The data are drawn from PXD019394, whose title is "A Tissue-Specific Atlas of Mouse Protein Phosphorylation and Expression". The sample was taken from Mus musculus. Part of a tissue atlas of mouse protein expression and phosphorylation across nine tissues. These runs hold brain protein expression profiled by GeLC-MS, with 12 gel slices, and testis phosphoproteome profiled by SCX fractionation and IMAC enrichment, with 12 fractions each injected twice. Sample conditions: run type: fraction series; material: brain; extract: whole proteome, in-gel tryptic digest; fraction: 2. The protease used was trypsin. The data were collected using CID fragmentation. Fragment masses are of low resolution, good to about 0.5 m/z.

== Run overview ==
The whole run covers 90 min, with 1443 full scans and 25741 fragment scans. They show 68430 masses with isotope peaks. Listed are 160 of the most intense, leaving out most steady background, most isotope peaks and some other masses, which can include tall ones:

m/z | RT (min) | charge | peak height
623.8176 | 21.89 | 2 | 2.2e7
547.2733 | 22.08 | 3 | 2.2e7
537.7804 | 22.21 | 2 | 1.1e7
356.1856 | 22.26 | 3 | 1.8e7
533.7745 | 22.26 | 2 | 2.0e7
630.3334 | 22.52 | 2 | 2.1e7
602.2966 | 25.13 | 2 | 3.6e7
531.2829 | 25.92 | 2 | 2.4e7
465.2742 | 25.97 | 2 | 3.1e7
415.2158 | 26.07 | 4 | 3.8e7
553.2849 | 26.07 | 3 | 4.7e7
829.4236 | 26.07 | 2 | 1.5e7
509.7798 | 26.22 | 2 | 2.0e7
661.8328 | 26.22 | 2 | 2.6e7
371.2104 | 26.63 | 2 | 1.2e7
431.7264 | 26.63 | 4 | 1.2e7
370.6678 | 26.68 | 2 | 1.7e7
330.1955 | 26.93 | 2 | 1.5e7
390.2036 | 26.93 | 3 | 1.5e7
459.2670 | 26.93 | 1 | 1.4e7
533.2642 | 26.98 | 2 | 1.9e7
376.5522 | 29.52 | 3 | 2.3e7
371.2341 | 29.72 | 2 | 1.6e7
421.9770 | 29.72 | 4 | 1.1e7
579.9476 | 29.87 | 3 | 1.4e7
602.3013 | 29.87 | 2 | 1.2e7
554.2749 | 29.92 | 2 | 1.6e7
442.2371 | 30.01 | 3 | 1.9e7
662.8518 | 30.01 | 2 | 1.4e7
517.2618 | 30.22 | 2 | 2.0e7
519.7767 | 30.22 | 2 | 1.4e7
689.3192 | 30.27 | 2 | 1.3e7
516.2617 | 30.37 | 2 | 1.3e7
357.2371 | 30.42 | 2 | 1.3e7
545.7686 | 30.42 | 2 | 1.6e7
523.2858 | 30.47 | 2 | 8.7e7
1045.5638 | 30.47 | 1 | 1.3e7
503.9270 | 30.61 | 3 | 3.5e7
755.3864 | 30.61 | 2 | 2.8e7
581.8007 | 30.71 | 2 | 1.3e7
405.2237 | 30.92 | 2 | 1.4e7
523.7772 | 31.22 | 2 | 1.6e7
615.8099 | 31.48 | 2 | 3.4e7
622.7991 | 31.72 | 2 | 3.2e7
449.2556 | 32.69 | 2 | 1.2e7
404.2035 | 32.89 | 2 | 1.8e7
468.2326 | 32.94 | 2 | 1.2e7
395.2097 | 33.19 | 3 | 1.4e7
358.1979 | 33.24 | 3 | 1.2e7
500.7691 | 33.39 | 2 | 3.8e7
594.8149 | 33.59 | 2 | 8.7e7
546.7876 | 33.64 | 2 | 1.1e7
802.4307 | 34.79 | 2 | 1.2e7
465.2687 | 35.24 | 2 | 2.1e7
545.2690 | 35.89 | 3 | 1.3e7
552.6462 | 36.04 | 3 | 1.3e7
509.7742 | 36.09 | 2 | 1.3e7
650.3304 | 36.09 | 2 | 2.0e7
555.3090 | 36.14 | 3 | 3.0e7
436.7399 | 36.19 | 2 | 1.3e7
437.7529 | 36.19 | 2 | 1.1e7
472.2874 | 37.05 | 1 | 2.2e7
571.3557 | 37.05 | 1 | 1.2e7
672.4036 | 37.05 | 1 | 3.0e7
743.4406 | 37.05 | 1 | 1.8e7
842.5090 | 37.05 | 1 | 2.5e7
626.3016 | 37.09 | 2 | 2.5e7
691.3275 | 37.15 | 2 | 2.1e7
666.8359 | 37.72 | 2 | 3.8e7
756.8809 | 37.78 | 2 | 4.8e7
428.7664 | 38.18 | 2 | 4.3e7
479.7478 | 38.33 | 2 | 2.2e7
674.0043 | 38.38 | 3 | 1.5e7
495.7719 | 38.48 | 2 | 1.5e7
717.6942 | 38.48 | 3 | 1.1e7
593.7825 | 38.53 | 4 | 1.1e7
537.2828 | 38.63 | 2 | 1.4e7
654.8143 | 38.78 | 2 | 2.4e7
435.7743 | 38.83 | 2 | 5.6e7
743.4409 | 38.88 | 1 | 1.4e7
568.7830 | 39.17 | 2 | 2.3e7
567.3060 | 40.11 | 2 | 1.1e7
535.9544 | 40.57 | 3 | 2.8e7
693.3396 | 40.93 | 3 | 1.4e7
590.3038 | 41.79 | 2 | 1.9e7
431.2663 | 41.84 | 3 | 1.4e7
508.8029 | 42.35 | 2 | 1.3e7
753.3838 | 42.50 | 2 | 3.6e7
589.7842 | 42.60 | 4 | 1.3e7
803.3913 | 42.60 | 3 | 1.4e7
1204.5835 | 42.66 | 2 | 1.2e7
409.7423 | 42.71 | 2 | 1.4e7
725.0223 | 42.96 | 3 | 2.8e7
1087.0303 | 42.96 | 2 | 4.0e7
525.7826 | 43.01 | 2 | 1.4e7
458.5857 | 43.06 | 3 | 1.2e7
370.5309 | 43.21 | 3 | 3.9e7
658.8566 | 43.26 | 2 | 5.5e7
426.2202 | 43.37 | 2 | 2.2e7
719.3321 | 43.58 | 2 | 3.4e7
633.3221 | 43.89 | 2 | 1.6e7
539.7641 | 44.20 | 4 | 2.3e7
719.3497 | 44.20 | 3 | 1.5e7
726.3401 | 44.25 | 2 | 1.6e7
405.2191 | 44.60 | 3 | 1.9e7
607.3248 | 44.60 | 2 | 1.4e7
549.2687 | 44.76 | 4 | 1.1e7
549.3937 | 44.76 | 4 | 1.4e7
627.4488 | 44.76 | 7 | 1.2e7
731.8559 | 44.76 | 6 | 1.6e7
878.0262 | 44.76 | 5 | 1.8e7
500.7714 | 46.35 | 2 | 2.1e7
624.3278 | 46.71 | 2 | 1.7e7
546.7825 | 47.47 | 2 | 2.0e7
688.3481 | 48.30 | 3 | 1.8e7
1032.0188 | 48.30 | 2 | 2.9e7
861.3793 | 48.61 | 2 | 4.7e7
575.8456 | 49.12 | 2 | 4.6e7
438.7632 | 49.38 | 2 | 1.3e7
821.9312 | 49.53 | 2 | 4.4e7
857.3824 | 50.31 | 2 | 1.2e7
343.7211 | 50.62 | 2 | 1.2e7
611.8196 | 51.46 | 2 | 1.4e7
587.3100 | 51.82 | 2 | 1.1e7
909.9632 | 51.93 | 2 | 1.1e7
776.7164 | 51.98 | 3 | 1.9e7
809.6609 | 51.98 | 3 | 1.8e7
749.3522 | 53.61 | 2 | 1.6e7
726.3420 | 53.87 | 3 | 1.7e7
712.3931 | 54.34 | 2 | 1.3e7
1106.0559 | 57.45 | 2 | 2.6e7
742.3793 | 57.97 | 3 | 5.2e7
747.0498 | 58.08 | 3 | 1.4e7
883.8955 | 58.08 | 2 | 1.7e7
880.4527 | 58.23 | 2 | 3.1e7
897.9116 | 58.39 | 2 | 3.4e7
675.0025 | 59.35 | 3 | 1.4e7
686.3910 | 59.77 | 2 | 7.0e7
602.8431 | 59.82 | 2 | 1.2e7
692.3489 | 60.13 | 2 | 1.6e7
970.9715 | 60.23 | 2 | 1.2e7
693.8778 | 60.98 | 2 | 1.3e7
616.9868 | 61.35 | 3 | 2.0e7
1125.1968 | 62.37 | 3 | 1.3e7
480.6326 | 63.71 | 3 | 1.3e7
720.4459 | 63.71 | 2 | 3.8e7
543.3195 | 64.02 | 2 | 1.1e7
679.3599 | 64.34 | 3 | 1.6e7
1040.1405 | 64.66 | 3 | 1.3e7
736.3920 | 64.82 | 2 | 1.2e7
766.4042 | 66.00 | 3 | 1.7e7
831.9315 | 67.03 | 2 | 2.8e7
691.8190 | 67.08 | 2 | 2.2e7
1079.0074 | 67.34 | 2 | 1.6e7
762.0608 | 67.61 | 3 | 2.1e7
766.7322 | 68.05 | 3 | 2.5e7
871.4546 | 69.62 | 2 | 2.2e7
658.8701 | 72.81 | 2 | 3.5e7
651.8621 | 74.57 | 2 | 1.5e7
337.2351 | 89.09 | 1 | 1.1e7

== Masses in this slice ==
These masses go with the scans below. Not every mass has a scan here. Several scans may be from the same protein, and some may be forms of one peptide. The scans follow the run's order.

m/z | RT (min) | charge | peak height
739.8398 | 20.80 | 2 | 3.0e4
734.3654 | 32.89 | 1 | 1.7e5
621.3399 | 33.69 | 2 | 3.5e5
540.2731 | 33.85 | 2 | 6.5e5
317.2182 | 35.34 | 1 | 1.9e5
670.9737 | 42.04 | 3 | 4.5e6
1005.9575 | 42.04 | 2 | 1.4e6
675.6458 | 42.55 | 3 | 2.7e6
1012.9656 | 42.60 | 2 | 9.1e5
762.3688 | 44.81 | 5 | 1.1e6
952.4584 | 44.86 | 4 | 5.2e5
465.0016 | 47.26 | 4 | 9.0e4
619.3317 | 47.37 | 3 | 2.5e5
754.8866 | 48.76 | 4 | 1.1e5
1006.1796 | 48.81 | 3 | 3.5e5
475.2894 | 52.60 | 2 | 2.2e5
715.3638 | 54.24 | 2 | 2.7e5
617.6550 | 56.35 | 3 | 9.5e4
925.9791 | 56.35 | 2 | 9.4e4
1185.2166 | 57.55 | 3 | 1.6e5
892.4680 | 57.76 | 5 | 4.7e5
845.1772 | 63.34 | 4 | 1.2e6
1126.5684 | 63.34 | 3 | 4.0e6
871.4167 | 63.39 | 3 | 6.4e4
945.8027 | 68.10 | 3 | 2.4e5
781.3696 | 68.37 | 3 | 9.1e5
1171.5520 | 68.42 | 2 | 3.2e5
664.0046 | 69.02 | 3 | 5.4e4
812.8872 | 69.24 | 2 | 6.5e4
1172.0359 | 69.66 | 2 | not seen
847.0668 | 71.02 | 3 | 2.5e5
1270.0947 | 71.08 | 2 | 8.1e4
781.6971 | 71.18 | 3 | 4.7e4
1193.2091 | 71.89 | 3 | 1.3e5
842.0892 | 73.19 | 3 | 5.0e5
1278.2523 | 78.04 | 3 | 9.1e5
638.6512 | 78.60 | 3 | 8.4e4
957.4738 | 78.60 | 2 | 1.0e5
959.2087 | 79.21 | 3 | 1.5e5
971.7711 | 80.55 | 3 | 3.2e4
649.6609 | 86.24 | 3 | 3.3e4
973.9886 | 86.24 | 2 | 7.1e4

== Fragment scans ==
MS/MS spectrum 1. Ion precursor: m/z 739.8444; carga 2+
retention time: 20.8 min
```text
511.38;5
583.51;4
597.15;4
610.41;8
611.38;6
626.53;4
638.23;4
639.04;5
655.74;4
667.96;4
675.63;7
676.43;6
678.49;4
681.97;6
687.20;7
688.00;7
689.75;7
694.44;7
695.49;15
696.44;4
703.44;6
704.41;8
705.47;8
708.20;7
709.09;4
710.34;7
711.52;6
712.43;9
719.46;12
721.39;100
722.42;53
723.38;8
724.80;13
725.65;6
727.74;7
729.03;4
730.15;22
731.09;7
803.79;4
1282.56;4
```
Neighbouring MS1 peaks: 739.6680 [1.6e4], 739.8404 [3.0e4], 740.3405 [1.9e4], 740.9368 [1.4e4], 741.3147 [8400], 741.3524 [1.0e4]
Match: unknown

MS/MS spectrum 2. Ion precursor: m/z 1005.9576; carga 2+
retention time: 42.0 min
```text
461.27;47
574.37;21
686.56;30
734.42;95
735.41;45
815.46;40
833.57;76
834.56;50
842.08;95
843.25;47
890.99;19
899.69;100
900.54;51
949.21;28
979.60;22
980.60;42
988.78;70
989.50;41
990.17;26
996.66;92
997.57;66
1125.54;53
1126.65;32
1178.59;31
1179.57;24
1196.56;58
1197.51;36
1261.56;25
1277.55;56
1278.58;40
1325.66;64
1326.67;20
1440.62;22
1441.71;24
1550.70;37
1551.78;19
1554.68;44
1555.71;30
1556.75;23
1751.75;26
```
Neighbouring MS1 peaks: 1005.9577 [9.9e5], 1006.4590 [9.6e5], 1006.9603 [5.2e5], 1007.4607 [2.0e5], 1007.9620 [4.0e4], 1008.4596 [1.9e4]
Match: NVDKNDEAEYVC[Carbamidomethyl]IAENK
Confidence: confident
From: Neural cell adhesion molecule 1 (Ncam1, P13595)
Annotation: 899.69 y15++ | 842.08 y14++ | 734.42 y6 | 996.66 y8 | 833.57 y7 | 1325.66 y11 | 1196.56 y10 | 1277.55 b11 | 1125.54 y9 | 834.56 y7 iso1 | 461.27 y4 | 735.41 y6 iso1 | 1554.68 y13 | 815.46 b7 | 1278.58 b11 iso1 | 1550.70 b13 | 1197.51 y10 iso1 | 1126.65 y9 iso1 | 1178.59 b10 | 1555.71 y13 iso1 | 949.21 y16++ | 1441.71 y12 iso1 | 1440.62 y12 | 979.60 y8-NH3 | 574.37 y5 | 1326.67 y11 iso1 | 1551.78 b13 iso1

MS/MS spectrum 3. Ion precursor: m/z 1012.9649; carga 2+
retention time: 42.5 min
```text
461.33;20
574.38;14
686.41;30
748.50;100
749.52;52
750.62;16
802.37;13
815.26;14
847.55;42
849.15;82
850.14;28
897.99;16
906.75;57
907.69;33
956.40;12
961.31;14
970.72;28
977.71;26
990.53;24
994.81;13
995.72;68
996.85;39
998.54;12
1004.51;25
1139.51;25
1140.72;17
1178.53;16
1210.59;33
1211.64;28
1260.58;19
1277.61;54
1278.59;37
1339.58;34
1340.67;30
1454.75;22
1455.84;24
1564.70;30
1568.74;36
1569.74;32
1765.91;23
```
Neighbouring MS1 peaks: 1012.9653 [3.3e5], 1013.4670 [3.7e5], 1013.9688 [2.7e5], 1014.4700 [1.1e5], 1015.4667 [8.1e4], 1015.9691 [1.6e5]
Relative to scan 2, this peptide measures about 14.01 Da heavier. Recurring here: scan 2's b7, b10, b11, y4 and y5. Shifted by that mass: scan 2's b13 to 1564.70, y6 to 748.50, y7 to 847.55, y9 to 1139.51, y10 to 1210.59.
Match: NVDKNDEAEYVC[Propionamide]IAENK
Confidence: fairly confident
From: Neural cell adhesion molecule 1 (Ncam1, P13595)
Annotation: 748.50 y6 | 849.15 y14++ | 906.75 y15++ | 1277.61 b11 | 749.52 y6 iso1 | 847.55 y7 | 1278.59 b11 iso1 | 1568.74 y13 | 1339.58 y11 | 1210.59 y10 | 1569.74 y13 iso1 | 1564.70 b13 | 1340.67 y11 iso1 | 686.41 b6 | 1211.64 y10 iso1 | 1139.51 y9 | 1455.84 y12 iso1 | 1454.75 y12 | 461.33 y4 | 1260.58 b11-NH3 | 1178.53 b10 | 815.26 b7 | 574.38 y5 | 956.40 y16++ | 998.54 b9-NH3

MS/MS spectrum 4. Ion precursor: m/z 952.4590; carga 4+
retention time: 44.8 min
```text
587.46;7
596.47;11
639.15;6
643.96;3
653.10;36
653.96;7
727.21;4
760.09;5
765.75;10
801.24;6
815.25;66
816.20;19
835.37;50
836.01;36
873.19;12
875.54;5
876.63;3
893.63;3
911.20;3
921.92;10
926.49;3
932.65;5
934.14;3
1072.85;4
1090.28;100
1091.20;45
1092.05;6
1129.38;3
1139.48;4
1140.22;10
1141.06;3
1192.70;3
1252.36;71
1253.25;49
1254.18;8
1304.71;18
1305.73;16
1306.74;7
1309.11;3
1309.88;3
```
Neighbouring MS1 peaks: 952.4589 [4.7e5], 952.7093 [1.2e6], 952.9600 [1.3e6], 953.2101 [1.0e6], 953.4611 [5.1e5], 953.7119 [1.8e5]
Match: SDVTHHVVTSQLPQVPSGAGSRPVGEQEEEEYETK
Confidence: tentative
From: E3 ubiquitin-protein ligase HECTD1 (Hectd1, Q69ZR2), if the peptide is right
Annotation: 1252.36 y23++ | 815.25 b15++ | 835.37 y23+++ | 653.10 b12++ | 1304.71 b12 | 1305.73 b12 iso1 | 873.19 y24+++ | 596.47 b11++ | 765.75 b14++ | 875.54 b8 | 1139.48 y21++ | 934.14 y16++ | 876.63 b8 iso1 | 926.49 b18-H2O++

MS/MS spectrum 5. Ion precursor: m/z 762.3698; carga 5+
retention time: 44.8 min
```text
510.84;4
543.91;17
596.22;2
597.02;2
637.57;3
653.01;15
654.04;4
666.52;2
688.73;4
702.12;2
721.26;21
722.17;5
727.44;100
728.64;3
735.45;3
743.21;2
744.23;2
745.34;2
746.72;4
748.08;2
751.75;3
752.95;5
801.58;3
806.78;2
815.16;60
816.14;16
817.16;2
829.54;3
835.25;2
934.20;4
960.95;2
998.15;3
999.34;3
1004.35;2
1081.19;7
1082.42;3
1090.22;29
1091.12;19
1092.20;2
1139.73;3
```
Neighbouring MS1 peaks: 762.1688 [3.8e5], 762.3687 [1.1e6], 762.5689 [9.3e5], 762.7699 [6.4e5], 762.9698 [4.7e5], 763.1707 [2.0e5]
Match: SDVTHHVVTSQLPQVPSGAGSRPVGEQEEEEYETK picked at isotope +1
Confidence: fairly confident
From: E3 ubiquitin-protein ligase HECTD1 (Hectd1, Q69ZR2)
Annotation: 727.44 y20+++ | 815.16 b15++ | 1090.22 y20++ or y30+++ | 721.26 y20-H2O+++ | 653.01 b12++ | 735.45 y12++ | 1139.73 y21++

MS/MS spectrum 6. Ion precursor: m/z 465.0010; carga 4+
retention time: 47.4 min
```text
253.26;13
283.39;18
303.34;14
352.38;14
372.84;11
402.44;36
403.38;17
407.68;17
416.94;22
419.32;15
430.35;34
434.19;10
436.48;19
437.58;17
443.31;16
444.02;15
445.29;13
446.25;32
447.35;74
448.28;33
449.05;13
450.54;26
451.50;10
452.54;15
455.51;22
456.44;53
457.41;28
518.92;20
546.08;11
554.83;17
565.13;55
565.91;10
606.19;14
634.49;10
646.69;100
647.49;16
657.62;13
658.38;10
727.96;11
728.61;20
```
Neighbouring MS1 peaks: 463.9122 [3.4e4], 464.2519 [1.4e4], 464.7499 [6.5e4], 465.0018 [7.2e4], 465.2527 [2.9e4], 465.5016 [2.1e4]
Match: HVDLGGGLKPPGYYVQR picked at isotope +1
Confidence: tentative
From: E3 ubiquitin-protein ligase HECTD1 (Hectd1, Q69ZR2), if the peptide is right
Annotation: 646.69 b13++ | 447.35 b4-H2O | 565.13 b12++ | 402.44 y3 | 430.35 b9-H2O++ | 728.61 y5 | 303.34 y2 | 352.38 b3 | 727.96 b14++

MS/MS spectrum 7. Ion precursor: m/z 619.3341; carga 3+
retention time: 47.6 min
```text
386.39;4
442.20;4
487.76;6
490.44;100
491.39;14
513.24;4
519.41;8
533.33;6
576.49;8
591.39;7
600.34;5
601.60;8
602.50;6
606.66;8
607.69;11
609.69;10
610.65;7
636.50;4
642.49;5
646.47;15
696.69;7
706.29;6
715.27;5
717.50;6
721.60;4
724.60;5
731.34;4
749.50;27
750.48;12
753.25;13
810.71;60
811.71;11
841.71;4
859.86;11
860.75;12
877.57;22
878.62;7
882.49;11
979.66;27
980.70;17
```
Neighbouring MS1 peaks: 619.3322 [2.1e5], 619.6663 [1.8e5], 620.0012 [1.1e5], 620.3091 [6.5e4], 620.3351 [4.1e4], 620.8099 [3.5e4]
Match: HVDLGGGLKPPGYYVQR
Confidence: confident
From: E3 ubiquitin-protein ligase HECTD1 (Hectd1, Q69ZR2)
Annotation: 490.44 y8++ | 810.71 y15++ | 749.50 b8 | 979.66 y8 | 877.57 b9 | 980.70 y8 iso1 | 646.47 b13++ | 753.25 y14++ | 750.48 b8 iso1 | 859.86 y16++ | 882.49 y7 | 696.69 y13++ | 878.62 b9 iso1 | 487.76 b10++ | 841.71 b16++ | 636.50 b7

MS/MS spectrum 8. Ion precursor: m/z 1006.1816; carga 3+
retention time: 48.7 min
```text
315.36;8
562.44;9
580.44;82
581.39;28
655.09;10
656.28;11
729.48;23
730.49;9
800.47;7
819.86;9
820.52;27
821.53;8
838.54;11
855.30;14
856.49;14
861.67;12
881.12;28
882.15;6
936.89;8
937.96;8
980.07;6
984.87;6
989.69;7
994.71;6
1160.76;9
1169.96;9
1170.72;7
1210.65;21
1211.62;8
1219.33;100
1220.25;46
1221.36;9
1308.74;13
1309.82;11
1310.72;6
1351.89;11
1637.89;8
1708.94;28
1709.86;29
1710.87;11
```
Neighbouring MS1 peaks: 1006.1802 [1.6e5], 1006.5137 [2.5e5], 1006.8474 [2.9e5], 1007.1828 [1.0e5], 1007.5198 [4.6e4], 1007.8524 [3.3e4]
Match: AALGSPAPATGASGQASELAPSTADSAVPPAPAK
Confidence: tentative
From: a variant or close relative of Neural cell adhesion molecule 1 (Ncam1, P13595), if the peptide is right
Annotation: 1219.33 b28++ | 580.44 y6 | 1708.94 y18 or b20 | 581.39 y6 iso1 | 820.52 y9-NH3 or b10-NH3 | 855.30 y18++ or b20++ | 1308.74 y14 or b16 | 1351.89 b31++ | 655.09 y14++ or b16++ | 1160.76 b27-H2O++ | 1169.96 b27++ | 819.86 b19++ | 562.44 y6-H2O | 1637.89 b19 | 315.36 y3

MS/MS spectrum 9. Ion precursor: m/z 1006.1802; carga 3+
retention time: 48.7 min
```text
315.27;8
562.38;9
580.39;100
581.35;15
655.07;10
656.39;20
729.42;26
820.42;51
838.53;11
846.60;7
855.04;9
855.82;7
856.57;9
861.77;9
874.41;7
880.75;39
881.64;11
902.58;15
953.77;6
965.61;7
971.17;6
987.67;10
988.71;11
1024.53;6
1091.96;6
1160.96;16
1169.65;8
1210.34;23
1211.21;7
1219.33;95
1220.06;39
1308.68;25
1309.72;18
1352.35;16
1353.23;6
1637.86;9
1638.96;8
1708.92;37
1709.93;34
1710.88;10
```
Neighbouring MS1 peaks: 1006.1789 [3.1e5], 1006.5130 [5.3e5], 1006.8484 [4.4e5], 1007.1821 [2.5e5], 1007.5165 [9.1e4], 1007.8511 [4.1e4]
Match: AALGSPAPATGASGQASELAPSTADSAVPPAPAK
Confidence: fairly confident
From: a variant or close relative of Neural cell adhesion molecule 1 (Ncam1, P13595)
Annotation: 580.39 y6 | 1219.33 b28++ | 820.42 y9-NH3 or b10-NH3 | 1708.92 y18 or b20 | 1308.68 y14 or b16 | 1210.34 b28-H2O++ | 581.35 y6 iso1 | 988.71 b23-H2O++ | 655.07 y14++ or b16++ | 562.38 y6-H2O | 855.04 y18++ or b20++ | 1637.86 b19 | 1638.96 b19 iso1 | 315.27 y3 | 1169.65 b27++ | 965.61 b12

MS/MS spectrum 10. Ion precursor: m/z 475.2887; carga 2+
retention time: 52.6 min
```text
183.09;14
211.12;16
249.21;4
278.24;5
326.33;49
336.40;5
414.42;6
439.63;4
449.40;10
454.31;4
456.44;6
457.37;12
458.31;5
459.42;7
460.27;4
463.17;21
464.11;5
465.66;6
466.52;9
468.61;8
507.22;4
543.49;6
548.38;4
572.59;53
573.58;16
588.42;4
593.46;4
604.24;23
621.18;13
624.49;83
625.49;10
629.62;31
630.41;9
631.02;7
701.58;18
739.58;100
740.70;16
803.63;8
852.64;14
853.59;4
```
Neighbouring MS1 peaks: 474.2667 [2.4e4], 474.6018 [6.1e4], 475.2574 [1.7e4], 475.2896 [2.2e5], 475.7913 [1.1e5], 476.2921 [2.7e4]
Match: PLDPLGPLK
Confidence: confident
From: Nuclear receptor corepressor 2 (Ncor2, Q9WU42)
Annotation: 739.58 y7 | 624.49 y6 | 326.33 b3 | 740.70 y7 iso1 | 852.64 y8 | 625.49 y6 iso1 | 466.52 precursor-H2O++ | 803.63 b8 | 414.42 y4 | 853.59 y8 iso1 | 593.46 b6

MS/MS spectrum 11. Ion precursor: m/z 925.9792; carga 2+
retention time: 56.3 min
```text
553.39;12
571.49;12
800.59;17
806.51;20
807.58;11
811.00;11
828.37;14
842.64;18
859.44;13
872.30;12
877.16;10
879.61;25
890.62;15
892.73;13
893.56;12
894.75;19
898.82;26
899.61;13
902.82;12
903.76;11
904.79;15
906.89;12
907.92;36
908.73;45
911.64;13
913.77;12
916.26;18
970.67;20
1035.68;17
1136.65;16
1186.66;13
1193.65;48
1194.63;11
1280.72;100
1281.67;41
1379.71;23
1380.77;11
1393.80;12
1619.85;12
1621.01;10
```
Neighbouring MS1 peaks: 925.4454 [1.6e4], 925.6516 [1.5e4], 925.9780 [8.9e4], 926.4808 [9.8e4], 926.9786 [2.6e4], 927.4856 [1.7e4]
Match: PVSSTVSGTTQSWSSLVK
Confidence: fairly confident
From: E3 ubiquitin-protein ligase HECTD1 (Hectd1, Q69ZR2)
Annotation: 1280.72 y12 | 1193.65 y11 | 1281.67 y12 iso1 | 1379.71 y13 | 806.51 y7 | 1035.68 y9 | 1136.65 y10 | 553.39 b6-H2O | 571.49 b6 | 1194.63 y11 iso1 | 1380.77 y13 iso1 | 807.58 y7 iso1

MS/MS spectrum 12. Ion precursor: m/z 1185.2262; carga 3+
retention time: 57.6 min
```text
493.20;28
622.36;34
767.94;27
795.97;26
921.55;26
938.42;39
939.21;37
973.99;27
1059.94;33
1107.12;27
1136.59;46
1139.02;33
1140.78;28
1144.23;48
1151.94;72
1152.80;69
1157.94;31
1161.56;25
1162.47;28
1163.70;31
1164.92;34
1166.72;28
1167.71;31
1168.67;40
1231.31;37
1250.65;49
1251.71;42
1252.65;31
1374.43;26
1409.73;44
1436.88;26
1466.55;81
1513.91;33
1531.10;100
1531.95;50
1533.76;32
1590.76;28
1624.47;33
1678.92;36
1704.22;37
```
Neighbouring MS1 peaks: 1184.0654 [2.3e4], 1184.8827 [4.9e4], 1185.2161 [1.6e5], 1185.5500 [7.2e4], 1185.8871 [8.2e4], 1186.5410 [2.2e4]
Match: VLNAERPLAGAAGGEEAAGGGGGGPGEAEEDALEWC[Carbamidomethyl]K picked at isotope +1
Confidence: leaning
Close rivals: VLN[Deamidated]AERPLAGAAGGEEAAGGGGGGPGEAEEDALEWC[Carbamidomethyl]K, doubtful
From: E3 ubiquitin-protein ligase UBR3 (Ubr3, Q5U430)
Annotation under the best match: 1531.10 b34++ | 1466.55 b33++ | 1151.94 b27++ or y36+++ | 1250.65 y10 | 1409.73 b32++ | 1251.71 y10 iso1 | 938.42 y19++ | 1231.31 y26++ | 1704.22 b36++ | 622.36 y4 | 1513.91 y32++ | 1533.76 y13 | 1163.70 b12 | 1590.76 y14 | 1162.47 y9-NH3 | 1166.72 y24++ | 493.20 y3 | 973.99 y20++ | 1436.88 y12 | 921.55 y7 | 1374.43 b31++ | 795.97 y14++ | 1161.56 y9-H2O

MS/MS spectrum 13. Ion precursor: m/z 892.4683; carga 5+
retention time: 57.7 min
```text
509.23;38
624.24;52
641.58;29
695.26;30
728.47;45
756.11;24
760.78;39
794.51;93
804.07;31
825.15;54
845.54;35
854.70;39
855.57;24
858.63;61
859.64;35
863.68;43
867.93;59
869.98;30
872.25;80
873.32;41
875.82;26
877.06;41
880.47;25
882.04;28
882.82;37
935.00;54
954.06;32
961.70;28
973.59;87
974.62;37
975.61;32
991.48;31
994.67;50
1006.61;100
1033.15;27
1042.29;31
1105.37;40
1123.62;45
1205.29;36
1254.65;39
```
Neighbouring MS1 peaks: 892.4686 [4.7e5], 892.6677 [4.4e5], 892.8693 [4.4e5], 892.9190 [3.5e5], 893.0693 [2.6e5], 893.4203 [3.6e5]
Match: not identified

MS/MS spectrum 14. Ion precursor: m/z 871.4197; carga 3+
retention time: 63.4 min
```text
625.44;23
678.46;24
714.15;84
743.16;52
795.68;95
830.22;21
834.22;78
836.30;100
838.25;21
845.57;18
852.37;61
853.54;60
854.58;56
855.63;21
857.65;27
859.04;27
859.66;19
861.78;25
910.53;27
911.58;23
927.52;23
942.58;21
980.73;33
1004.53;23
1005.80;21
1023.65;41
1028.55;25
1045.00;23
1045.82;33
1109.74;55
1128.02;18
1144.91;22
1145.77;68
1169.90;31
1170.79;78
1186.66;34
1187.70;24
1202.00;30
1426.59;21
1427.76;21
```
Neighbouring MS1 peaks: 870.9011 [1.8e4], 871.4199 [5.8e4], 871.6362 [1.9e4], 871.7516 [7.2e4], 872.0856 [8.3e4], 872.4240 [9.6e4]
Match: LPIAEEEQIYPWDTC[Carbamidomethyl]AAVHDVR
Confidence: confident
From: E3 ubiquitin-protein ligase UBR3 (Ubr3, Q5U430)
Annotation: 795.68 y13++ | 714.15 y12++ | 834.22 y21+++ or b14-H2O++ | 852.37 y14++ | 1109.74 y18++ | 1023.65 b9 | 1186.66 b10 | 980.73 y16++ | 1169.90 b20++ | 1202.00 y20++ | 910.53 b8 | 1028.55 y9 | 678.46 y6-H2O | 1187.70 b10 iso1 | 1045.00 y17++ | 927.52 y8 | 625.44 y5 | 1144.91 y19++ | 1426.59 y12 | 1427.76 y12 iso1

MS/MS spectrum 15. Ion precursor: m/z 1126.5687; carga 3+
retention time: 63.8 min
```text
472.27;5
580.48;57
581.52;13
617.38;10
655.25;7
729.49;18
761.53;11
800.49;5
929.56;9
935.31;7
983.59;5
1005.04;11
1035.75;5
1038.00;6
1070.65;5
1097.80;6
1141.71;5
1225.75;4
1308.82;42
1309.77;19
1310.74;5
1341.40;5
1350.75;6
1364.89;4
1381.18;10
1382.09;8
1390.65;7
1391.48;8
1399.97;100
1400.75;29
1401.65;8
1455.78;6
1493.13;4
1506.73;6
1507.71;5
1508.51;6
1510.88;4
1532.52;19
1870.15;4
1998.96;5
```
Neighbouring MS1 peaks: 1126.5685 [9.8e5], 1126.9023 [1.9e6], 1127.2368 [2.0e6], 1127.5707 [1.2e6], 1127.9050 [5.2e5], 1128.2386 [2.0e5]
Compared with scan 9, the neutral mass is about 361.17 Da heavier. Shared peaks include scan 9's y6. Moved by the same mass, divided by the ion's charge: scan 9's b19 to 1998.96 (b22 here), b28++ to 1399.97 (b31++ here).
Match: DVFAALGSPAPATGASGQASELAPSTADSAVPPAPAK
Confidence: fairly confident
From: a variant or close relative of Neural cell adhesion molecule 1 (Ncam1, P13595)
Annotation: 1399.97 b31++ | 580.48 y6 | 1308.82 y14 | 1532.52 b34++ | 1309.77 y14 iso1 | 581.52 y6 iso1 | 761.53 b8 | 1381.18 y31++ | 617.38 b6 | 929.56 b10 | 1097.80 b12 | 1341.40 b30-H2O++ | 1998.96 b22 | 1035.75 b23++

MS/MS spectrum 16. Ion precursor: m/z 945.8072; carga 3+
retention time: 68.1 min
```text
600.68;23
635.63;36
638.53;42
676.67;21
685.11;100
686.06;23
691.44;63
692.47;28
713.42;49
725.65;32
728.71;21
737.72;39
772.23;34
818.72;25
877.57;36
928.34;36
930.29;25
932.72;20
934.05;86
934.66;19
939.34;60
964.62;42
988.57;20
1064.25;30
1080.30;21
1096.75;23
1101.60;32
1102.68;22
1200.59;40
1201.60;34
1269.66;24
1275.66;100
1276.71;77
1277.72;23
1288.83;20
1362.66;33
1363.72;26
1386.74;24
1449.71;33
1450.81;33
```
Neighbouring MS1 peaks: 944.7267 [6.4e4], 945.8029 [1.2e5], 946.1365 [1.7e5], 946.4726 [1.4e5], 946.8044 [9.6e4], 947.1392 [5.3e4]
Match: APGESSAISMGIVSVSSPDVSSVSELTNK
Confidence: fairly confident
From: E3 ubiquitin-protein ligase HECTD1 (Hectd1, Q69ZR2)
Annotation: 685.11 b15-H2O++ | 1275.66 y12 | 1276.71 y12 iso1 | 691.44 y6 | 713.42 b8 | 964.62 y9 | 638.53 y12++ | 1200.59 b13 | 737.72 b16++ | 877.57 y8 | 1201.60 b13 iso1 | 1449.71 y14 | 1362.66 y13 | 1450.81 y14 iso1 | 1101.60 b12 | 725.65 y14++ | 1064.25 b23-H2O++ | 692.47 y6 iso1 | 1363.72 y13 iso1 | 818.72 y16++ | 1386.74 b15 | 1269.66 b14-H2O | 1102.68 b12 iso1 | 728.71 b16-H2O++ | 988.57 b11

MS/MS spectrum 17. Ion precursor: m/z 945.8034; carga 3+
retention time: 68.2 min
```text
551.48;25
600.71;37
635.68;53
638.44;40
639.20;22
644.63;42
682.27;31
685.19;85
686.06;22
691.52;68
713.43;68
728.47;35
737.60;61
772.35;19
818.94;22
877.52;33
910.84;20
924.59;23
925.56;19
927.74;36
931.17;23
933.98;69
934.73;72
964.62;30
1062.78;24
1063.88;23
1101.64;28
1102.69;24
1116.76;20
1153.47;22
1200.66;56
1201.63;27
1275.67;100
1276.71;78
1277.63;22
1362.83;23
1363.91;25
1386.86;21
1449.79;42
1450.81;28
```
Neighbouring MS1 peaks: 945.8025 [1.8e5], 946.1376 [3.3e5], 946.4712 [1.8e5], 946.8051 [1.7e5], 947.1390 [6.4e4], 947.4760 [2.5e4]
The same precursor as scan 16 and at about the same time. Shared peaks include that scan's b16++, y6, y8, y9, y12, y12++, y13 and y14.
Match: APGESSAISMGIVSVSSPDVSSVSELTNK
Confidence: fairly confident
From: E3 ubiquitin-protein ligase HECTD1 (Hectd1, Q69ZR2)
Annotation: 1275.67 y12 | 685.19 b15-H2O++ | 1276.71 y12 iso1 | 713.43 b8 | 691.52 y6 | 737.60 b16++ | 1200.66 b13 | 635.68 b14-H2O++ | 644.63 b14++ | 1449.79 y14 | 638.44 y12++ | 927.74 b20-H2O++ | 728.47 b16-H2O++ | 877.52 y8 | 964.62 y9 | 1101.64 b12 | 1450.81 y14 iso1 | 1201.63 b13 iso1 | 551.48 b12++ | 1102.69 b12 iso1 | 924.59 y18++ | 1362.83 y13 | 1386.86 b15 | 1116.76 b24++

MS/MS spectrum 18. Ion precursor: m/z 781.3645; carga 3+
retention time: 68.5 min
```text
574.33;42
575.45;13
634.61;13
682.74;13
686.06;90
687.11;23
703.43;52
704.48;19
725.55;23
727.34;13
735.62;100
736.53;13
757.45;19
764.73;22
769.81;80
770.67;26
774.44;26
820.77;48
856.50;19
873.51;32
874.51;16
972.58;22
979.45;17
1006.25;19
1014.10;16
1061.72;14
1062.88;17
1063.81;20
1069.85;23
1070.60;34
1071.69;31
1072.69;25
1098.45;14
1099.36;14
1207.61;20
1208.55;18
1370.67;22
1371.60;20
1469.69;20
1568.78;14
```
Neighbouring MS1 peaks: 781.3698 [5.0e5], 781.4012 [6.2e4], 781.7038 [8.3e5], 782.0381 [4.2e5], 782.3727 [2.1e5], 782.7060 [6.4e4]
Match: SLDWNAEYEVYVVAENQQGK
Confidence: fairly confident
From: Neural cell adhesion molecule 1 (Ncam1, P13595)
Annotation: 735.62 b12++ | 686.06 b11++ | 703.43 y6 | 820.77 b14++ | 574.33 y5 | 873.51 y8 | 774.44 y7 | 972.58 y9 | 1370.67 b11 | 1207.61 b10 | 1371.60 b11 iso1 | 1469.69 b12 | 704.48 y6 iso1 | 1006.25 b17++ | 757.45 y7-NH3 | 856.50 y8-NH3 | 1208.55 b10 iso1 | 979.45 b8 | 1014.10 y17++ | 874.51 y8 iso1 | 1568.78 b13 | 1098.45 b19++ | 682.74 y12++ | 575.45 y5 iso1

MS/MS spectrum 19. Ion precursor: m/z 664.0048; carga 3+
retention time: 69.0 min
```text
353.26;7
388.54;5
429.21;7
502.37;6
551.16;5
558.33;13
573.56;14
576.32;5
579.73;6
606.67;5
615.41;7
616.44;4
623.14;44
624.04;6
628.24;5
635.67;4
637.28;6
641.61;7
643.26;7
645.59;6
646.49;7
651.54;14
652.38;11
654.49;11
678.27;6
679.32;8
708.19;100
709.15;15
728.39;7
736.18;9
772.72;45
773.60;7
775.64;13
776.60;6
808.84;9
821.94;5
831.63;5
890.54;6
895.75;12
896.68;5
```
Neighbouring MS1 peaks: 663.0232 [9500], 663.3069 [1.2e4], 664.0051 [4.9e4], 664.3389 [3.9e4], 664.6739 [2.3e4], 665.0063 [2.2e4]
Match: EAN[Deamidated]MEGIVTIMGLKPETR
Confidence: fairly confident
From: Neural cell adhesion molecule 1 (Ncam1, P13595)
Annotation: 708.19 y13++ | 772.72 y14++ | 623.14 y11++ | 573.56 y10++ | 558.33 b5-H2O | 895.75 y16++ | 429.21 b4-H2O | 502.37 y4 | 576.32 b5

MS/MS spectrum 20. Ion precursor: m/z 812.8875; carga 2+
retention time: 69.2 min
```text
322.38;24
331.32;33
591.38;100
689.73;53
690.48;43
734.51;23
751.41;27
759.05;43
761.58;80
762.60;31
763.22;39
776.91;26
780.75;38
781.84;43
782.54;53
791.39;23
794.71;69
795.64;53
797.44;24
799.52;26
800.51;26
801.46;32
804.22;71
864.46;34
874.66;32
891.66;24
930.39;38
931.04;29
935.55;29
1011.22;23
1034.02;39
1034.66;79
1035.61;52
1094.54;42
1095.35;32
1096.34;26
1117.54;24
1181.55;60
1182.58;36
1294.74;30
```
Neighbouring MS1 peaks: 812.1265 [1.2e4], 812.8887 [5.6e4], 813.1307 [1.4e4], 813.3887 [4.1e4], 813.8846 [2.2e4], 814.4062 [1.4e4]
Match: C[Carbamidomethyl]GLLM[Oxidation]C[Carbamidomethyl]IAVNLC[Carbamidomethyl]GK
Confidence: confident
From: Neural cell adhesion molecule 1 (Ncam1, P13595)
Annotation: 591.38 y5 or b5 | 761.58 y7 | 1034.66 y9 | 804.22 precursor-H2O++ | 1181.55 y10 | 1035.61 y9 iso1 | 690.48 y6 | 1182.58 y10 iso1 | 864.46 b7 | 331.32 b3 | 874.66 y8 | 762.60 y7 iso1 | 1294.74 y11 | 935.55 b8 | 751.41 b6

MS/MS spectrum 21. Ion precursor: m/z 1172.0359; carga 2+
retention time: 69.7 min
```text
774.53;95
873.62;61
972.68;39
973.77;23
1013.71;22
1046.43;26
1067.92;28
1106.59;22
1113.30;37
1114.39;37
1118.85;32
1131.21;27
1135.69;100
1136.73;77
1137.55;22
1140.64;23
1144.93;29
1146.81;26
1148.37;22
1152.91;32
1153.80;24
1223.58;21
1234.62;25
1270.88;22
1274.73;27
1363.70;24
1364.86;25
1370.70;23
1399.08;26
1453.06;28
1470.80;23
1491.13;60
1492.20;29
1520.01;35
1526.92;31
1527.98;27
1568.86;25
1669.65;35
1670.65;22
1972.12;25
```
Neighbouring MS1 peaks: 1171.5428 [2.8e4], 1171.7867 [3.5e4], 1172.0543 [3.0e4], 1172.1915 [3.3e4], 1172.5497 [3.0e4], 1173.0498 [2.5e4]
Match: SLDWN[Deamidated]AEYEVYVVAENQQGK
Confidence: tentative
Close rivals: SLDWNAEYEVYVVAENQQGK picked at isotope +1, tentative
From: Neural cell adhesion molecule 1 (Ncam1, P13595)
Annotation under the best match: 1135.69 y10 | 774.53 y7 | 1136.73 y10 iso1 | 873.62 y8 | 972.68 y9 | 1526.92 y13 | 1527.98 y13 iso1 | 1364.86 y12 iso1 | 1363.70 y12 | 1470.80 b12 | 973.77 y9 iso1

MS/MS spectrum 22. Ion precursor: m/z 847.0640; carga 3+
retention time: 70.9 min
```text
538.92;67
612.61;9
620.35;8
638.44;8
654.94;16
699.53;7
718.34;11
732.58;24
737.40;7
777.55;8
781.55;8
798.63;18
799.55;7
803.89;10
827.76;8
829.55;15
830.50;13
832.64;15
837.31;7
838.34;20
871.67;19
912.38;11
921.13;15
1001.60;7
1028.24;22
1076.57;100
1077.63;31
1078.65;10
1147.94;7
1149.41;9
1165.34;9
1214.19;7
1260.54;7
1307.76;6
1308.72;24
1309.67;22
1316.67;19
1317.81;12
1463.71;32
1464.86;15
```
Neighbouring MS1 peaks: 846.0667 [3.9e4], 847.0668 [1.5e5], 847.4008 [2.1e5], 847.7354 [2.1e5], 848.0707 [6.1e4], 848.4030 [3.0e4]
Match: LGQSVTLVC[Carbamidomethyl]DADGFPEPTMSWTK
Confidence: fairly confident
From: Neural cell adhesion molecule 1 (Ncam1, P13595)
Annotation: 1076.57 y9 | 538.92 y9++ | 1463.71 b14 | 732.58 b14++ | 1028.24 y18++ | 871.67 y15++ | 1316.67 b13 | 798.63 b8 | 1464.86 b14 iso1 | 921.13 y16++ | 1317.81 b13 iso1 | 612.61 y10++ | 699.53 b7 | 799.55 b8 iso1

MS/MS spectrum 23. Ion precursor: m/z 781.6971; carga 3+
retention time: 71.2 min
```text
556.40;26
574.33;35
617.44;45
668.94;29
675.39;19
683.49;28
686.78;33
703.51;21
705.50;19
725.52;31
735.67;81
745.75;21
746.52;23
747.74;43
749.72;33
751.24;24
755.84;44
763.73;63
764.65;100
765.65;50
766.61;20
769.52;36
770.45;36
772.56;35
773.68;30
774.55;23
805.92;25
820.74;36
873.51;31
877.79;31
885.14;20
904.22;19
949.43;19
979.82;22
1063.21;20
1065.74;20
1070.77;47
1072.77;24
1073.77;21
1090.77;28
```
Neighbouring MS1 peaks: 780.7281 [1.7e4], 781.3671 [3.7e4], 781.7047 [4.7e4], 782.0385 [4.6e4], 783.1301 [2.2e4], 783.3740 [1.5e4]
Relative to scan 18, the neutral mass is about 1.00 Da heavier. The peaks in common include that scan's b14++, y5, y6 and y8.
Match: SLDWN[Deamidated]AEYEVYVVAENQQGK
Confidence: leaning
From: Neural cell adhesion molecule 1 (Ncam1, P13595), if the peptide is right
Annotation: 1070.77 b18++ | 617.44 b5 | 820.74 b14++ | 574.33 y5 | 686.78 b11++ | 873.51 y8 | 556.40 y5-H2O | 703.51 y6 | 1063.21 y18-H2O++

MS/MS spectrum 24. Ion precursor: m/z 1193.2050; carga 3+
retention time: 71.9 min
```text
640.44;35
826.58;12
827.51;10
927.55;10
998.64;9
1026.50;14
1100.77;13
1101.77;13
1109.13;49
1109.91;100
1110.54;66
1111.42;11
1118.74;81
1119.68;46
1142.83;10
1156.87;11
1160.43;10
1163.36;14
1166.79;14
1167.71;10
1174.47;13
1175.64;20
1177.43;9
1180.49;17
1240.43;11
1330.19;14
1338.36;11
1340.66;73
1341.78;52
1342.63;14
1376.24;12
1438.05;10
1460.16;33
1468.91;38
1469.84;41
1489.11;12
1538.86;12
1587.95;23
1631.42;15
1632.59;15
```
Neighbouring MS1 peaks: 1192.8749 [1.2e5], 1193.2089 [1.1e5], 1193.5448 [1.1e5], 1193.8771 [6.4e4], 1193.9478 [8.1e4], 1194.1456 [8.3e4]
Match: DGQNWTSLYTHVDDC[Carbamidomethyl]SLN[Deamidated]EPGSTATWPLDPAK picked at isotope +1
Confidence: leaning
Close rivals: DGQNWTSLYTHVDDC[Carbamidomethyl]SLNEPGSTATWPLDPAK picked at isotope +2, doubtful; DGQN[Deamidated]WTSLYTHVDDC[Carbamidomethyl]SLNEPGSTATWPLDPAK picked at isotope +1, doubtful
From: E3 ubiquitin-protein ligase HECTD1 (Hectd1, Q69ZR2)
Annotation under the best match: 1118.74 b19++ | 1340.66 y13 | 1341.78 y13 iso1 | 1469.84 y14 | 1468.91 b26++ | 640.44 y6 | 1460.16 b26-H2O++ | 1489.11 y27++ | 826.58 y7 | 1376.24 b25++ | 1338.36 y24++ | 1438.05 y26++ | 927.55 y8 | 998.64 y9

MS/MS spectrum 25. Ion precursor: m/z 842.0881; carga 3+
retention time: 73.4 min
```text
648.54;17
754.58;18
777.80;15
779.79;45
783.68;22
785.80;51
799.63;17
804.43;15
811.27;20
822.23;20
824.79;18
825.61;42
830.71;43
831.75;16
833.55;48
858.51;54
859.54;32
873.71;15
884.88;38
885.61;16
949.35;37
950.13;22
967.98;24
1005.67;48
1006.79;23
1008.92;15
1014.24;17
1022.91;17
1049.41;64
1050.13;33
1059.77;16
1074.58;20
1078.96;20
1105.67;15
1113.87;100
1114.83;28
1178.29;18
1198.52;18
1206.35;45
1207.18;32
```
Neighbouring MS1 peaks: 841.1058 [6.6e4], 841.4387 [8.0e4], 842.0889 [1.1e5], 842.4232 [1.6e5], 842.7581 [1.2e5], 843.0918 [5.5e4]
Match: IGQESLEFILVQADTPSSPSIDR, carrying a sodium ion in place of a proton (+21.982 Da) at an undetermined site
Confidence: tentative
From: Neural cell adhesion molecule 1 (Ncam1, P13595), if the peptide is right
Annotation: 1113.87 y20++ | 1049.41 y19++ | 858.51 y8 | 1005.67 y18++ | 1206.35 y22++ | 884.88 y16++ | 949.35 y17++ | 859.54 y8 iso1 | 783.68 b14++ | 811.27 y15++ | 754.58 y14++ | 648.54 y12++

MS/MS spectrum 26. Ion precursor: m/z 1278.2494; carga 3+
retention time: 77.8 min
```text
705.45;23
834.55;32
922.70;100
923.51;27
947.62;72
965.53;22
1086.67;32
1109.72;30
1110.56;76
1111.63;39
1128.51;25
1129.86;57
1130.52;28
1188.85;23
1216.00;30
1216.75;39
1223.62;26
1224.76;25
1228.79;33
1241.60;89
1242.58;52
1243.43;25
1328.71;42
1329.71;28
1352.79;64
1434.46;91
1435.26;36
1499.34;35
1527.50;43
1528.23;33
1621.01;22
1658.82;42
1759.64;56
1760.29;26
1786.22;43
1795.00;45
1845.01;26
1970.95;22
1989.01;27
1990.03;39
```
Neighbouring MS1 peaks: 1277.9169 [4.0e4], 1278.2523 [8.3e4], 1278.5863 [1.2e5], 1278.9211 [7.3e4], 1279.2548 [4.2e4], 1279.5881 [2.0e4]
Match: SIQYTDAGEYIC[Carbamidomethyl]TASNTIGQDSQSMYLEVQYAPK picked at isotope +1
Confidence: leaning
Close rivals: SIQYTDAGEYIC[Carbamidomethyl]TASNTIGQ[Deamidated]DSQSMYLEVQYAPK, doubtful
From: a variant or close relative of Neural cell adhesion molecule 1 (Ncam1, P13595), if the peptide is right
Annotation under the best match: 922.70 y16++ | 1434.46 y25++ | 1241.60 y10 or b11 | 1110.56 y9 | 947.62 y8 | 1352.79 y24++ | 1129.86 y20++ | 1759.64 b31++ | 1795.00 b32++ | 1527.50 y27++ | 1328.71 y11 | 1658.82 y14 | 1111.63 y9 iso1 | 1990.03 b18 iso1 | 834.55 y7 | 1086.67 y19++ | 1216.00 y22++ | 1329.71 y11 iso1 | 1989.01 b18 | 1223.62 b11-H2O or y10-H2O | 1128.51 b10 | 1188.85 b22++ | 705.45 y6 | 965.53 b9 | 1970.95 b18-H2O

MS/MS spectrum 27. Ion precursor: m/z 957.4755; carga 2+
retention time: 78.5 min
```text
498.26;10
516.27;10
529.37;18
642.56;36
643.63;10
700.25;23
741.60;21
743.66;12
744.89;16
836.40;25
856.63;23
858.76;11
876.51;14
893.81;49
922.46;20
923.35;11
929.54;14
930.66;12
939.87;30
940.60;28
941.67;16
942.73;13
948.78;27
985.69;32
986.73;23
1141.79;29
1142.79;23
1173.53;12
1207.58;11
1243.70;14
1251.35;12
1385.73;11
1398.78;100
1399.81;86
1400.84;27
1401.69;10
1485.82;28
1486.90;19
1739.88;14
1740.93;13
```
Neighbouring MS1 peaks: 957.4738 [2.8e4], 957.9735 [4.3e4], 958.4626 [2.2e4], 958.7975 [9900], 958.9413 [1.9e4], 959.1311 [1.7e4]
Match: AGN[Deamidated]GQSPC[Carbamidomethyl]GVEDVLQLLR
Confidence: leaning
Close rivals: AGNGQ[Deamidated]SPC[Carbamidomethyl]GVEDVLQLLR, doubtful
From: E3 ubiquitin-protein ligase HECTD1 (Hectd1, Q69ZR2)
Annotation under the best match: 1398.78 y12 | 1399.81 y12 iso1 | 893.81 y16++ | 642.56 y5 | 985.69 y8 | 1141.79 y10 | 1485.82 y13 | 948.78 precursor-H2O++ | 700.25 y12++ | 1142.79 y10 iso1 | 986.73 y8 iso1 | 856.63 y7 | 741.60 y6 | 1486.90 y13 iso1 | 529.37 y4 | 929.54 b10 | 1739.88 b17 | 1740.93 b17 iso1 | 1173.53 b12 | 743.66 y13++ | 1385.73 b14 | 498.26 b6-H2O | 516.27 b6 | 643.63 y5 iso1

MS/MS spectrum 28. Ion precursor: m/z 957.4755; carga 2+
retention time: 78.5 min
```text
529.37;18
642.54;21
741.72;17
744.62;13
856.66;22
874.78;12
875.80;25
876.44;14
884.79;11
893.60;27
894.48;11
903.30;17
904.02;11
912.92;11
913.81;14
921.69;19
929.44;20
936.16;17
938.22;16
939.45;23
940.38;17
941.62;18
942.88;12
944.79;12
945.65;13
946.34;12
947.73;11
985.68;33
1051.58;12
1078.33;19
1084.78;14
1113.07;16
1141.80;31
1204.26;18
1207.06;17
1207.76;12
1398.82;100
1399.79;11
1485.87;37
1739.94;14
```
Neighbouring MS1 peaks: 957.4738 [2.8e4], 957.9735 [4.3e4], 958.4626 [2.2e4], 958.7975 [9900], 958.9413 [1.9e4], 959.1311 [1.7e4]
Match: AGN[Deamidated]GQSPC[Carbamidomethyl]GVEDVLQLLR
Confidence: fairly confident
Close rivals: AGNGQ[Deamidated]SPC[Carbamidomethyl]GVEDVLQLLR, doubtful
From: E3 ubiquitin-protein ligase HECTD1 (Hectd1, Q69ZR2)
Annotation under the best match: 1398.82 y12 | 1485.87 y13 | 985.68 y8 | 1141.80 y10 | 893.60 y16++ | 856.66 y7 | 642.54 y5 | 929.44 b10 | 529.37 y4 | 741.72 y6 | 1739.94 b17 | 1084.78 y9 | 1399.79 y12 iso1

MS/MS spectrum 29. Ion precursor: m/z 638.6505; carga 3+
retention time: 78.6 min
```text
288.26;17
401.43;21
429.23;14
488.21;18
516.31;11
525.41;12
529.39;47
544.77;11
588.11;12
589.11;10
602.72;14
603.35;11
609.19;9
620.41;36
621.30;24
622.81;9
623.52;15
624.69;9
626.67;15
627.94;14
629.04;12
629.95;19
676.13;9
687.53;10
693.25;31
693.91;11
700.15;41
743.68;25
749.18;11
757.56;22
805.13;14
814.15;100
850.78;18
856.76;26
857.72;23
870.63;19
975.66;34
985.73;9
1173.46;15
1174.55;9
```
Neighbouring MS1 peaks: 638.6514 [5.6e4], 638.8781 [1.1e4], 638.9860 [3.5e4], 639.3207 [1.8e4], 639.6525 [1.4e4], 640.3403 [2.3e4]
Match: AGN[Deamidated]GQSPC[Carbamidomethyl]GVEDVLQLLR
Confidence: leaning
Close rivals: AGNGQ[Deamidated]SPC[Carbamidomethyl]GVEDVLQLLR, doubtful
From: E3 ubiquitin-protein ligase HECTD1 (Hectd1, Q69ZR2)
Annotation under the best match: 814.15 b16++ | 529.39 y4 | 700.15 y12++ | 693.25 b14++ | 743.68 y13++ | 757.56 b15++ | 401.43 y3 | 870.63 b17++ | 488.21 a6 | 288.26 y2 | 1173.46 b12 | 627.94 b13-H2O++ | 805.13 b16-H2O++ | 429.23 b5 | 516.31 b6 | 1174.55 b12 iso1 | 985.73 y8

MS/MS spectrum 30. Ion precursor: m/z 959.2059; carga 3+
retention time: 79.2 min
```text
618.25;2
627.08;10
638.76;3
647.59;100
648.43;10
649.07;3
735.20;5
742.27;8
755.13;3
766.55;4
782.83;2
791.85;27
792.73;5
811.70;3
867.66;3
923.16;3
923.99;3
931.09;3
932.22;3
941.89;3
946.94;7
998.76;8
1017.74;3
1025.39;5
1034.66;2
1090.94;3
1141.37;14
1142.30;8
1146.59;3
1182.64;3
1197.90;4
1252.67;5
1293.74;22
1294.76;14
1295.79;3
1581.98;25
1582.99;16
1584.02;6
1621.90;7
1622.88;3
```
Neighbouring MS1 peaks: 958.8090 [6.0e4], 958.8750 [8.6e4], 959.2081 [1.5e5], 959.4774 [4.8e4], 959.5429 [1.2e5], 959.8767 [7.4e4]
Match: GIIDLSQ[Deamidated]VPHLPVLVPPTPGTPATAIDR
Confidence: doubtful
From: Nuclear receptor corepressor 2 (Ncor2, Q9WU42), if the peptide is right
Annotation: 647.59 y13++ | 791.85 b15++ | 1293.74 y13 | 1294.76 y13 iso1 | 998.76 y10 | 1025.39 y20++ | 1182.64 y23++

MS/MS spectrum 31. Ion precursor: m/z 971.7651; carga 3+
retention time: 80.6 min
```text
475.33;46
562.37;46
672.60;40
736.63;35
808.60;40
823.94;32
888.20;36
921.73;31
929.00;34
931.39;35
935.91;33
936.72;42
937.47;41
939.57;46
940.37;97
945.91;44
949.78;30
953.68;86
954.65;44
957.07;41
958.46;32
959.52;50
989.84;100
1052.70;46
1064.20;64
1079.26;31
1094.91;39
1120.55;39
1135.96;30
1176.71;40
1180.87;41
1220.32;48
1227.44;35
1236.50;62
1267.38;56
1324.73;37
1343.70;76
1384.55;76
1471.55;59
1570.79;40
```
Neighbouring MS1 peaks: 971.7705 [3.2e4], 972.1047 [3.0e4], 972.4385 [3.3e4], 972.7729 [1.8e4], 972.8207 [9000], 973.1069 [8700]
Match: LMANEEDADMFGFVYQDEFVSSQLK
Confidence: fairly confident
From: Plexin-A1 (Plxna1, P70206)
Annotation: 1384.55 b24++ | 1343.70 y11 | 1471.55 b13 | 1267.38 b11 | 1220.32 b21++ | 475.33 y4 | 562.37 y5 | 1052.70 y9 | 937.47 y8 | 1180.87 y10 | 672.60 y11++ | 808.60 y7 | 1570.79 b14 | 1176.71 b20++ | 1120.55 b10 | 1324.73 b12 | 931.39 b16++ | 736.63 b13++ | 823.94 y14++

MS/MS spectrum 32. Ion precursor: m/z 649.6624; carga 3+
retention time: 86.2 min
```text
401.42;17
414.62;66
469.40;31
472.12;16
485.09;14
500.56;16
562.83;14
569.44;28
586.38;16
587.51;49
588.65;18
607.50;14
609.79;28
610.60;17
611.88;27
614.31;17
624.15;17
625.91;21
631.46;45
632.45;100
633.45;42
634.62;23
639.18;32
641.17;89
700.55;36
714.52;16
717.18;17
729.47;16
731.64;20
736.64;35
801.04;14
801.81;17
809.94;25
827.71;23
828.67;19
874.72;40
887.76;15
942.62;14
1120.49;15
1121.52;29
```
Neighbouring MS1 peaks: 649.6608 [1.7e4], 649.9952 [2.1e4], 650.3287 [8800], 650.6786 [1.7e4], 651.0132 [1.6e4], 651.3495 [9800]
Match: AEVWDQEFDPVMVILR
Confidence: fairly confident
From: E3 ubiquitin-protein ligase UBR3 (Ubr3, Q5U430)
Annotation: 631.46 y5 | 827.71 y7 | 731.64 y12++ | 614.31 y5-NH3 | 401.42 y3 | 472.12 y8++ | 500.56 y4 | 729.47 b6 | 1120.49 b9 | 942.62 y8

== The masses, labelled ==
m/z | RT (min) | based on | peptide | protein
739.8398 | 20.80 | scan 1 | unknown | -
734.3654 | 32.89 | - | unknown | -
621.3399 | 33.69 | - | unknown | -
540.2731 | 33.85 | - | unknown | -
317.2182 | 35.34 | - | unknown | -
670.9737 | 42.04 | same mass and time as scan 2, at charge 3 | NVDKNDEAEYVC[Carbamidomethyl]IAENK | Ncam1
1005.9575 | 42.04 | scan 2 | NVDKNDEAEYVC[Carbamidomethyl]IAENK | Ncam1
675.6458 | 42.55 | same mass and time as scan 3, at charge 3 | NVDKNDEAEYVC[Propionamide]IAENK | Ncam1
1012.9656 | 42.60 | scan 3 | NVDKNDEAEYVC[Propionamide]IAENK | Ncam1
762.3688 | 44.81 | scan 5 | SDVTHHVVTSQLPQVPSGAGSRPVGEQEEEEYETK picked at isotope +1 | Hectd1
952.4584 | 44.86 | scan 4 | SDVTHHVVTSQLPQVPSGAGSRPVGEQEEEEYETK (uncertain) | Hectd1, if the peptide is right
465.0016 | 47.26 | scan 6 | HVDLGGGLKPPGYYVQR picked at isotope +1 (uncertain) | Hectd1, if the peptide is right
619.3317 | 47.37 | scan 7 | HVDLGGGLKPPGYYVQR | Hectd1
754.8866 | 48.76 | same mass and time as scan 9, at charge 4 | AALGSPAPATGASGQASELAPSTADSAVPPAPAK | a variant or close relative of Ncam1
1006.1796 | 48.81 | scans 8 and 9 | AALGSPAPATGASGQASELAPSTADSAVPPAPAK | a variant or close relative of Ncam1
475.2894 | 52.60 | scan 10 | PLDPLGPLK | Ncor2
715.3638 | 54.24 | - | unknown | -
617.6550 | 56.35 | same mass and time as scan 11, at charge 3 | PVSSTVSGTTQSWSSLVK | Hectd1
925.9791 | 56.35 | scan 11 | PVSSTVSGTTQSWSSLVK | Hectd1
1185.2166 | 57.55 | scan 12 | VLNAERPLAGAAGGEEAAGGGGGGPGEAEEDALEWC[Carbamidomethyl]K picked at isotope +1 (uncertain) | Ubr3
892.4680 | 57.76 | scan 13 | unknown | -
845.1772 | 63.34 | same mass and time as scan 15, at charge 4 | DVFAALGSPAPATGASGQASELAPSTADSAVPPAPAK | a variant or close relative of Ncam1
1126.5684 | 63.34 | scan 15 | DVFAALGSPAPATGASGQASELAPSTADSAVPPAPAK | a variant or close relative of Ncam1
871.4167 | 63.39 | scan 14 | LPIAEEEQIYPWDTC[Carbamidomethyl]AAVHDVR | Ubr3
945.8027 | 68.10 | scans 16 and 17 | APGESSAISMGIVSVSSPDVSSVSELTNK | Hectd1
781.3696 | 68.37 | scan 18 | SLDWNAEYEVYVVAENQQGK | Ncam1
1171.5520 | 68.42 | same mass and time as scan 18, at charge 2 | SLDWNAEYEVYVVAENQQGK | Ncam1
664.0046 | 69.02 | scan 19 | EAN[Deamidated]MEGIVTIMGLKPETR | Ncam1
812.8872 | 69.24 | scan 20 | C[Carbamidomethyl]GLLM[Oxidation]C[Carbamidomethyl]IAVNLC[Carbamidomethyl]GK | Ncam1
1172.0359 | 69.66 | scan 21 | SLDWN[Deamidated]AEYEVYVVAENQQGK (uncertain) | Ncam1
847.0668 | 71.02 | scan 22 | LGQSVTLVC[Carbamidomethyl]DADGFPEPTMSWTK | Ncam1
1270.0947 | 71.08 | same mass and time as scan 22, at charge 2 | LGQSVTLVC[Carbamidomethyl]DADGFPEPTMSWTK | Ncam1
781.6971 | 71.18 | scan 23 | SLDWN[Deamidated]AEYEVYVVAENQQGK (uncertain) | Ncam1, if the peptide is right
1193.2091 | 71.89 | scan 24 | DGQNWTSLYTHVDDC[Carbamidomethyl]SLN[Deamidated]EPGSTATWPLDPAK picked at isotope +1 (uncertain) | Hectd1
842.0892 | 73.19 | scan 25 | IGQESLEFILVQADTPSSPSIDR with a sodium ion in place of a proton (+21.982 Da) (unlocalised) (only a guess) | Ncam1, if the peptide is right
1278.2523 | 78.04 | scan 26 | SIQYTDAGEYIC[Carbamidomethyl]TASNTIGQDSQSMYLEVQYAPK picked at isotope +1 (uncertain) | a variant or close relative of Ncam1, if the peptide is right
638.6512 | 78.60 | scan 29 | AGN[Deamidated]GQSPC[Carbamidomethyl]GVEDVLQLLR (site uncertain) | Hectd1
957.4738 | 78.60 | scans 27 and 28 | AGN[Deamidated]GQSPC[Carbamidomethyl]GVEDVLQLLR (site uncertain) | Hectd1
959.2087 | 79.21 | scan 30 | GIIDLSQ[Deamidated]VPHLPVLVPPTPGTPATAIDR (only a guess) | Ncor2, if the peptide is right
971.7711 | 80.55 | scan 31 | LMANEEDADMFGFVYQDEFVSSQLK | Plxna1
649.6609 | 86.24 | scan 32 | AEVWDQEFDPVMVILR | Ubr3
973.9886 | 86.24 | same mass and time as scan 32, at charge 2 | AEVWDQEFDPVMVILR | Ubr3

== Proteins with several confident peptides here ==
- Scans 2, 3, 9, 15, 18, 19, 20, 21 and 22: 7 peptides of Neural cell adhesion molecule 1 (Ncam1, P13595) or of its close relatives. Scans 8, 23, 25 and 26 may belong here too.
- Scans 5, 7, 11, 16, 17, 24, 27, 28 and 29: 6 peptides of E3 ubiquitin-protein ligase HECTD1 (Hectd1, Q69ZR2). These scans cover residues 1178-1209, 1353-1370, 1477-1505, 1725-1759, 1993-2010 and 2211-2227 of its 2618 residues. Scans 4 and 6 may belong here too.
- Scans 12, 14 and 32: 3 peptides of E3 ubiquitin-protein ligase UBR3 (Ubr3, Q5U430). These scans cover residues 59-95, 856-871 and 1275-1296 of its 1889 residues.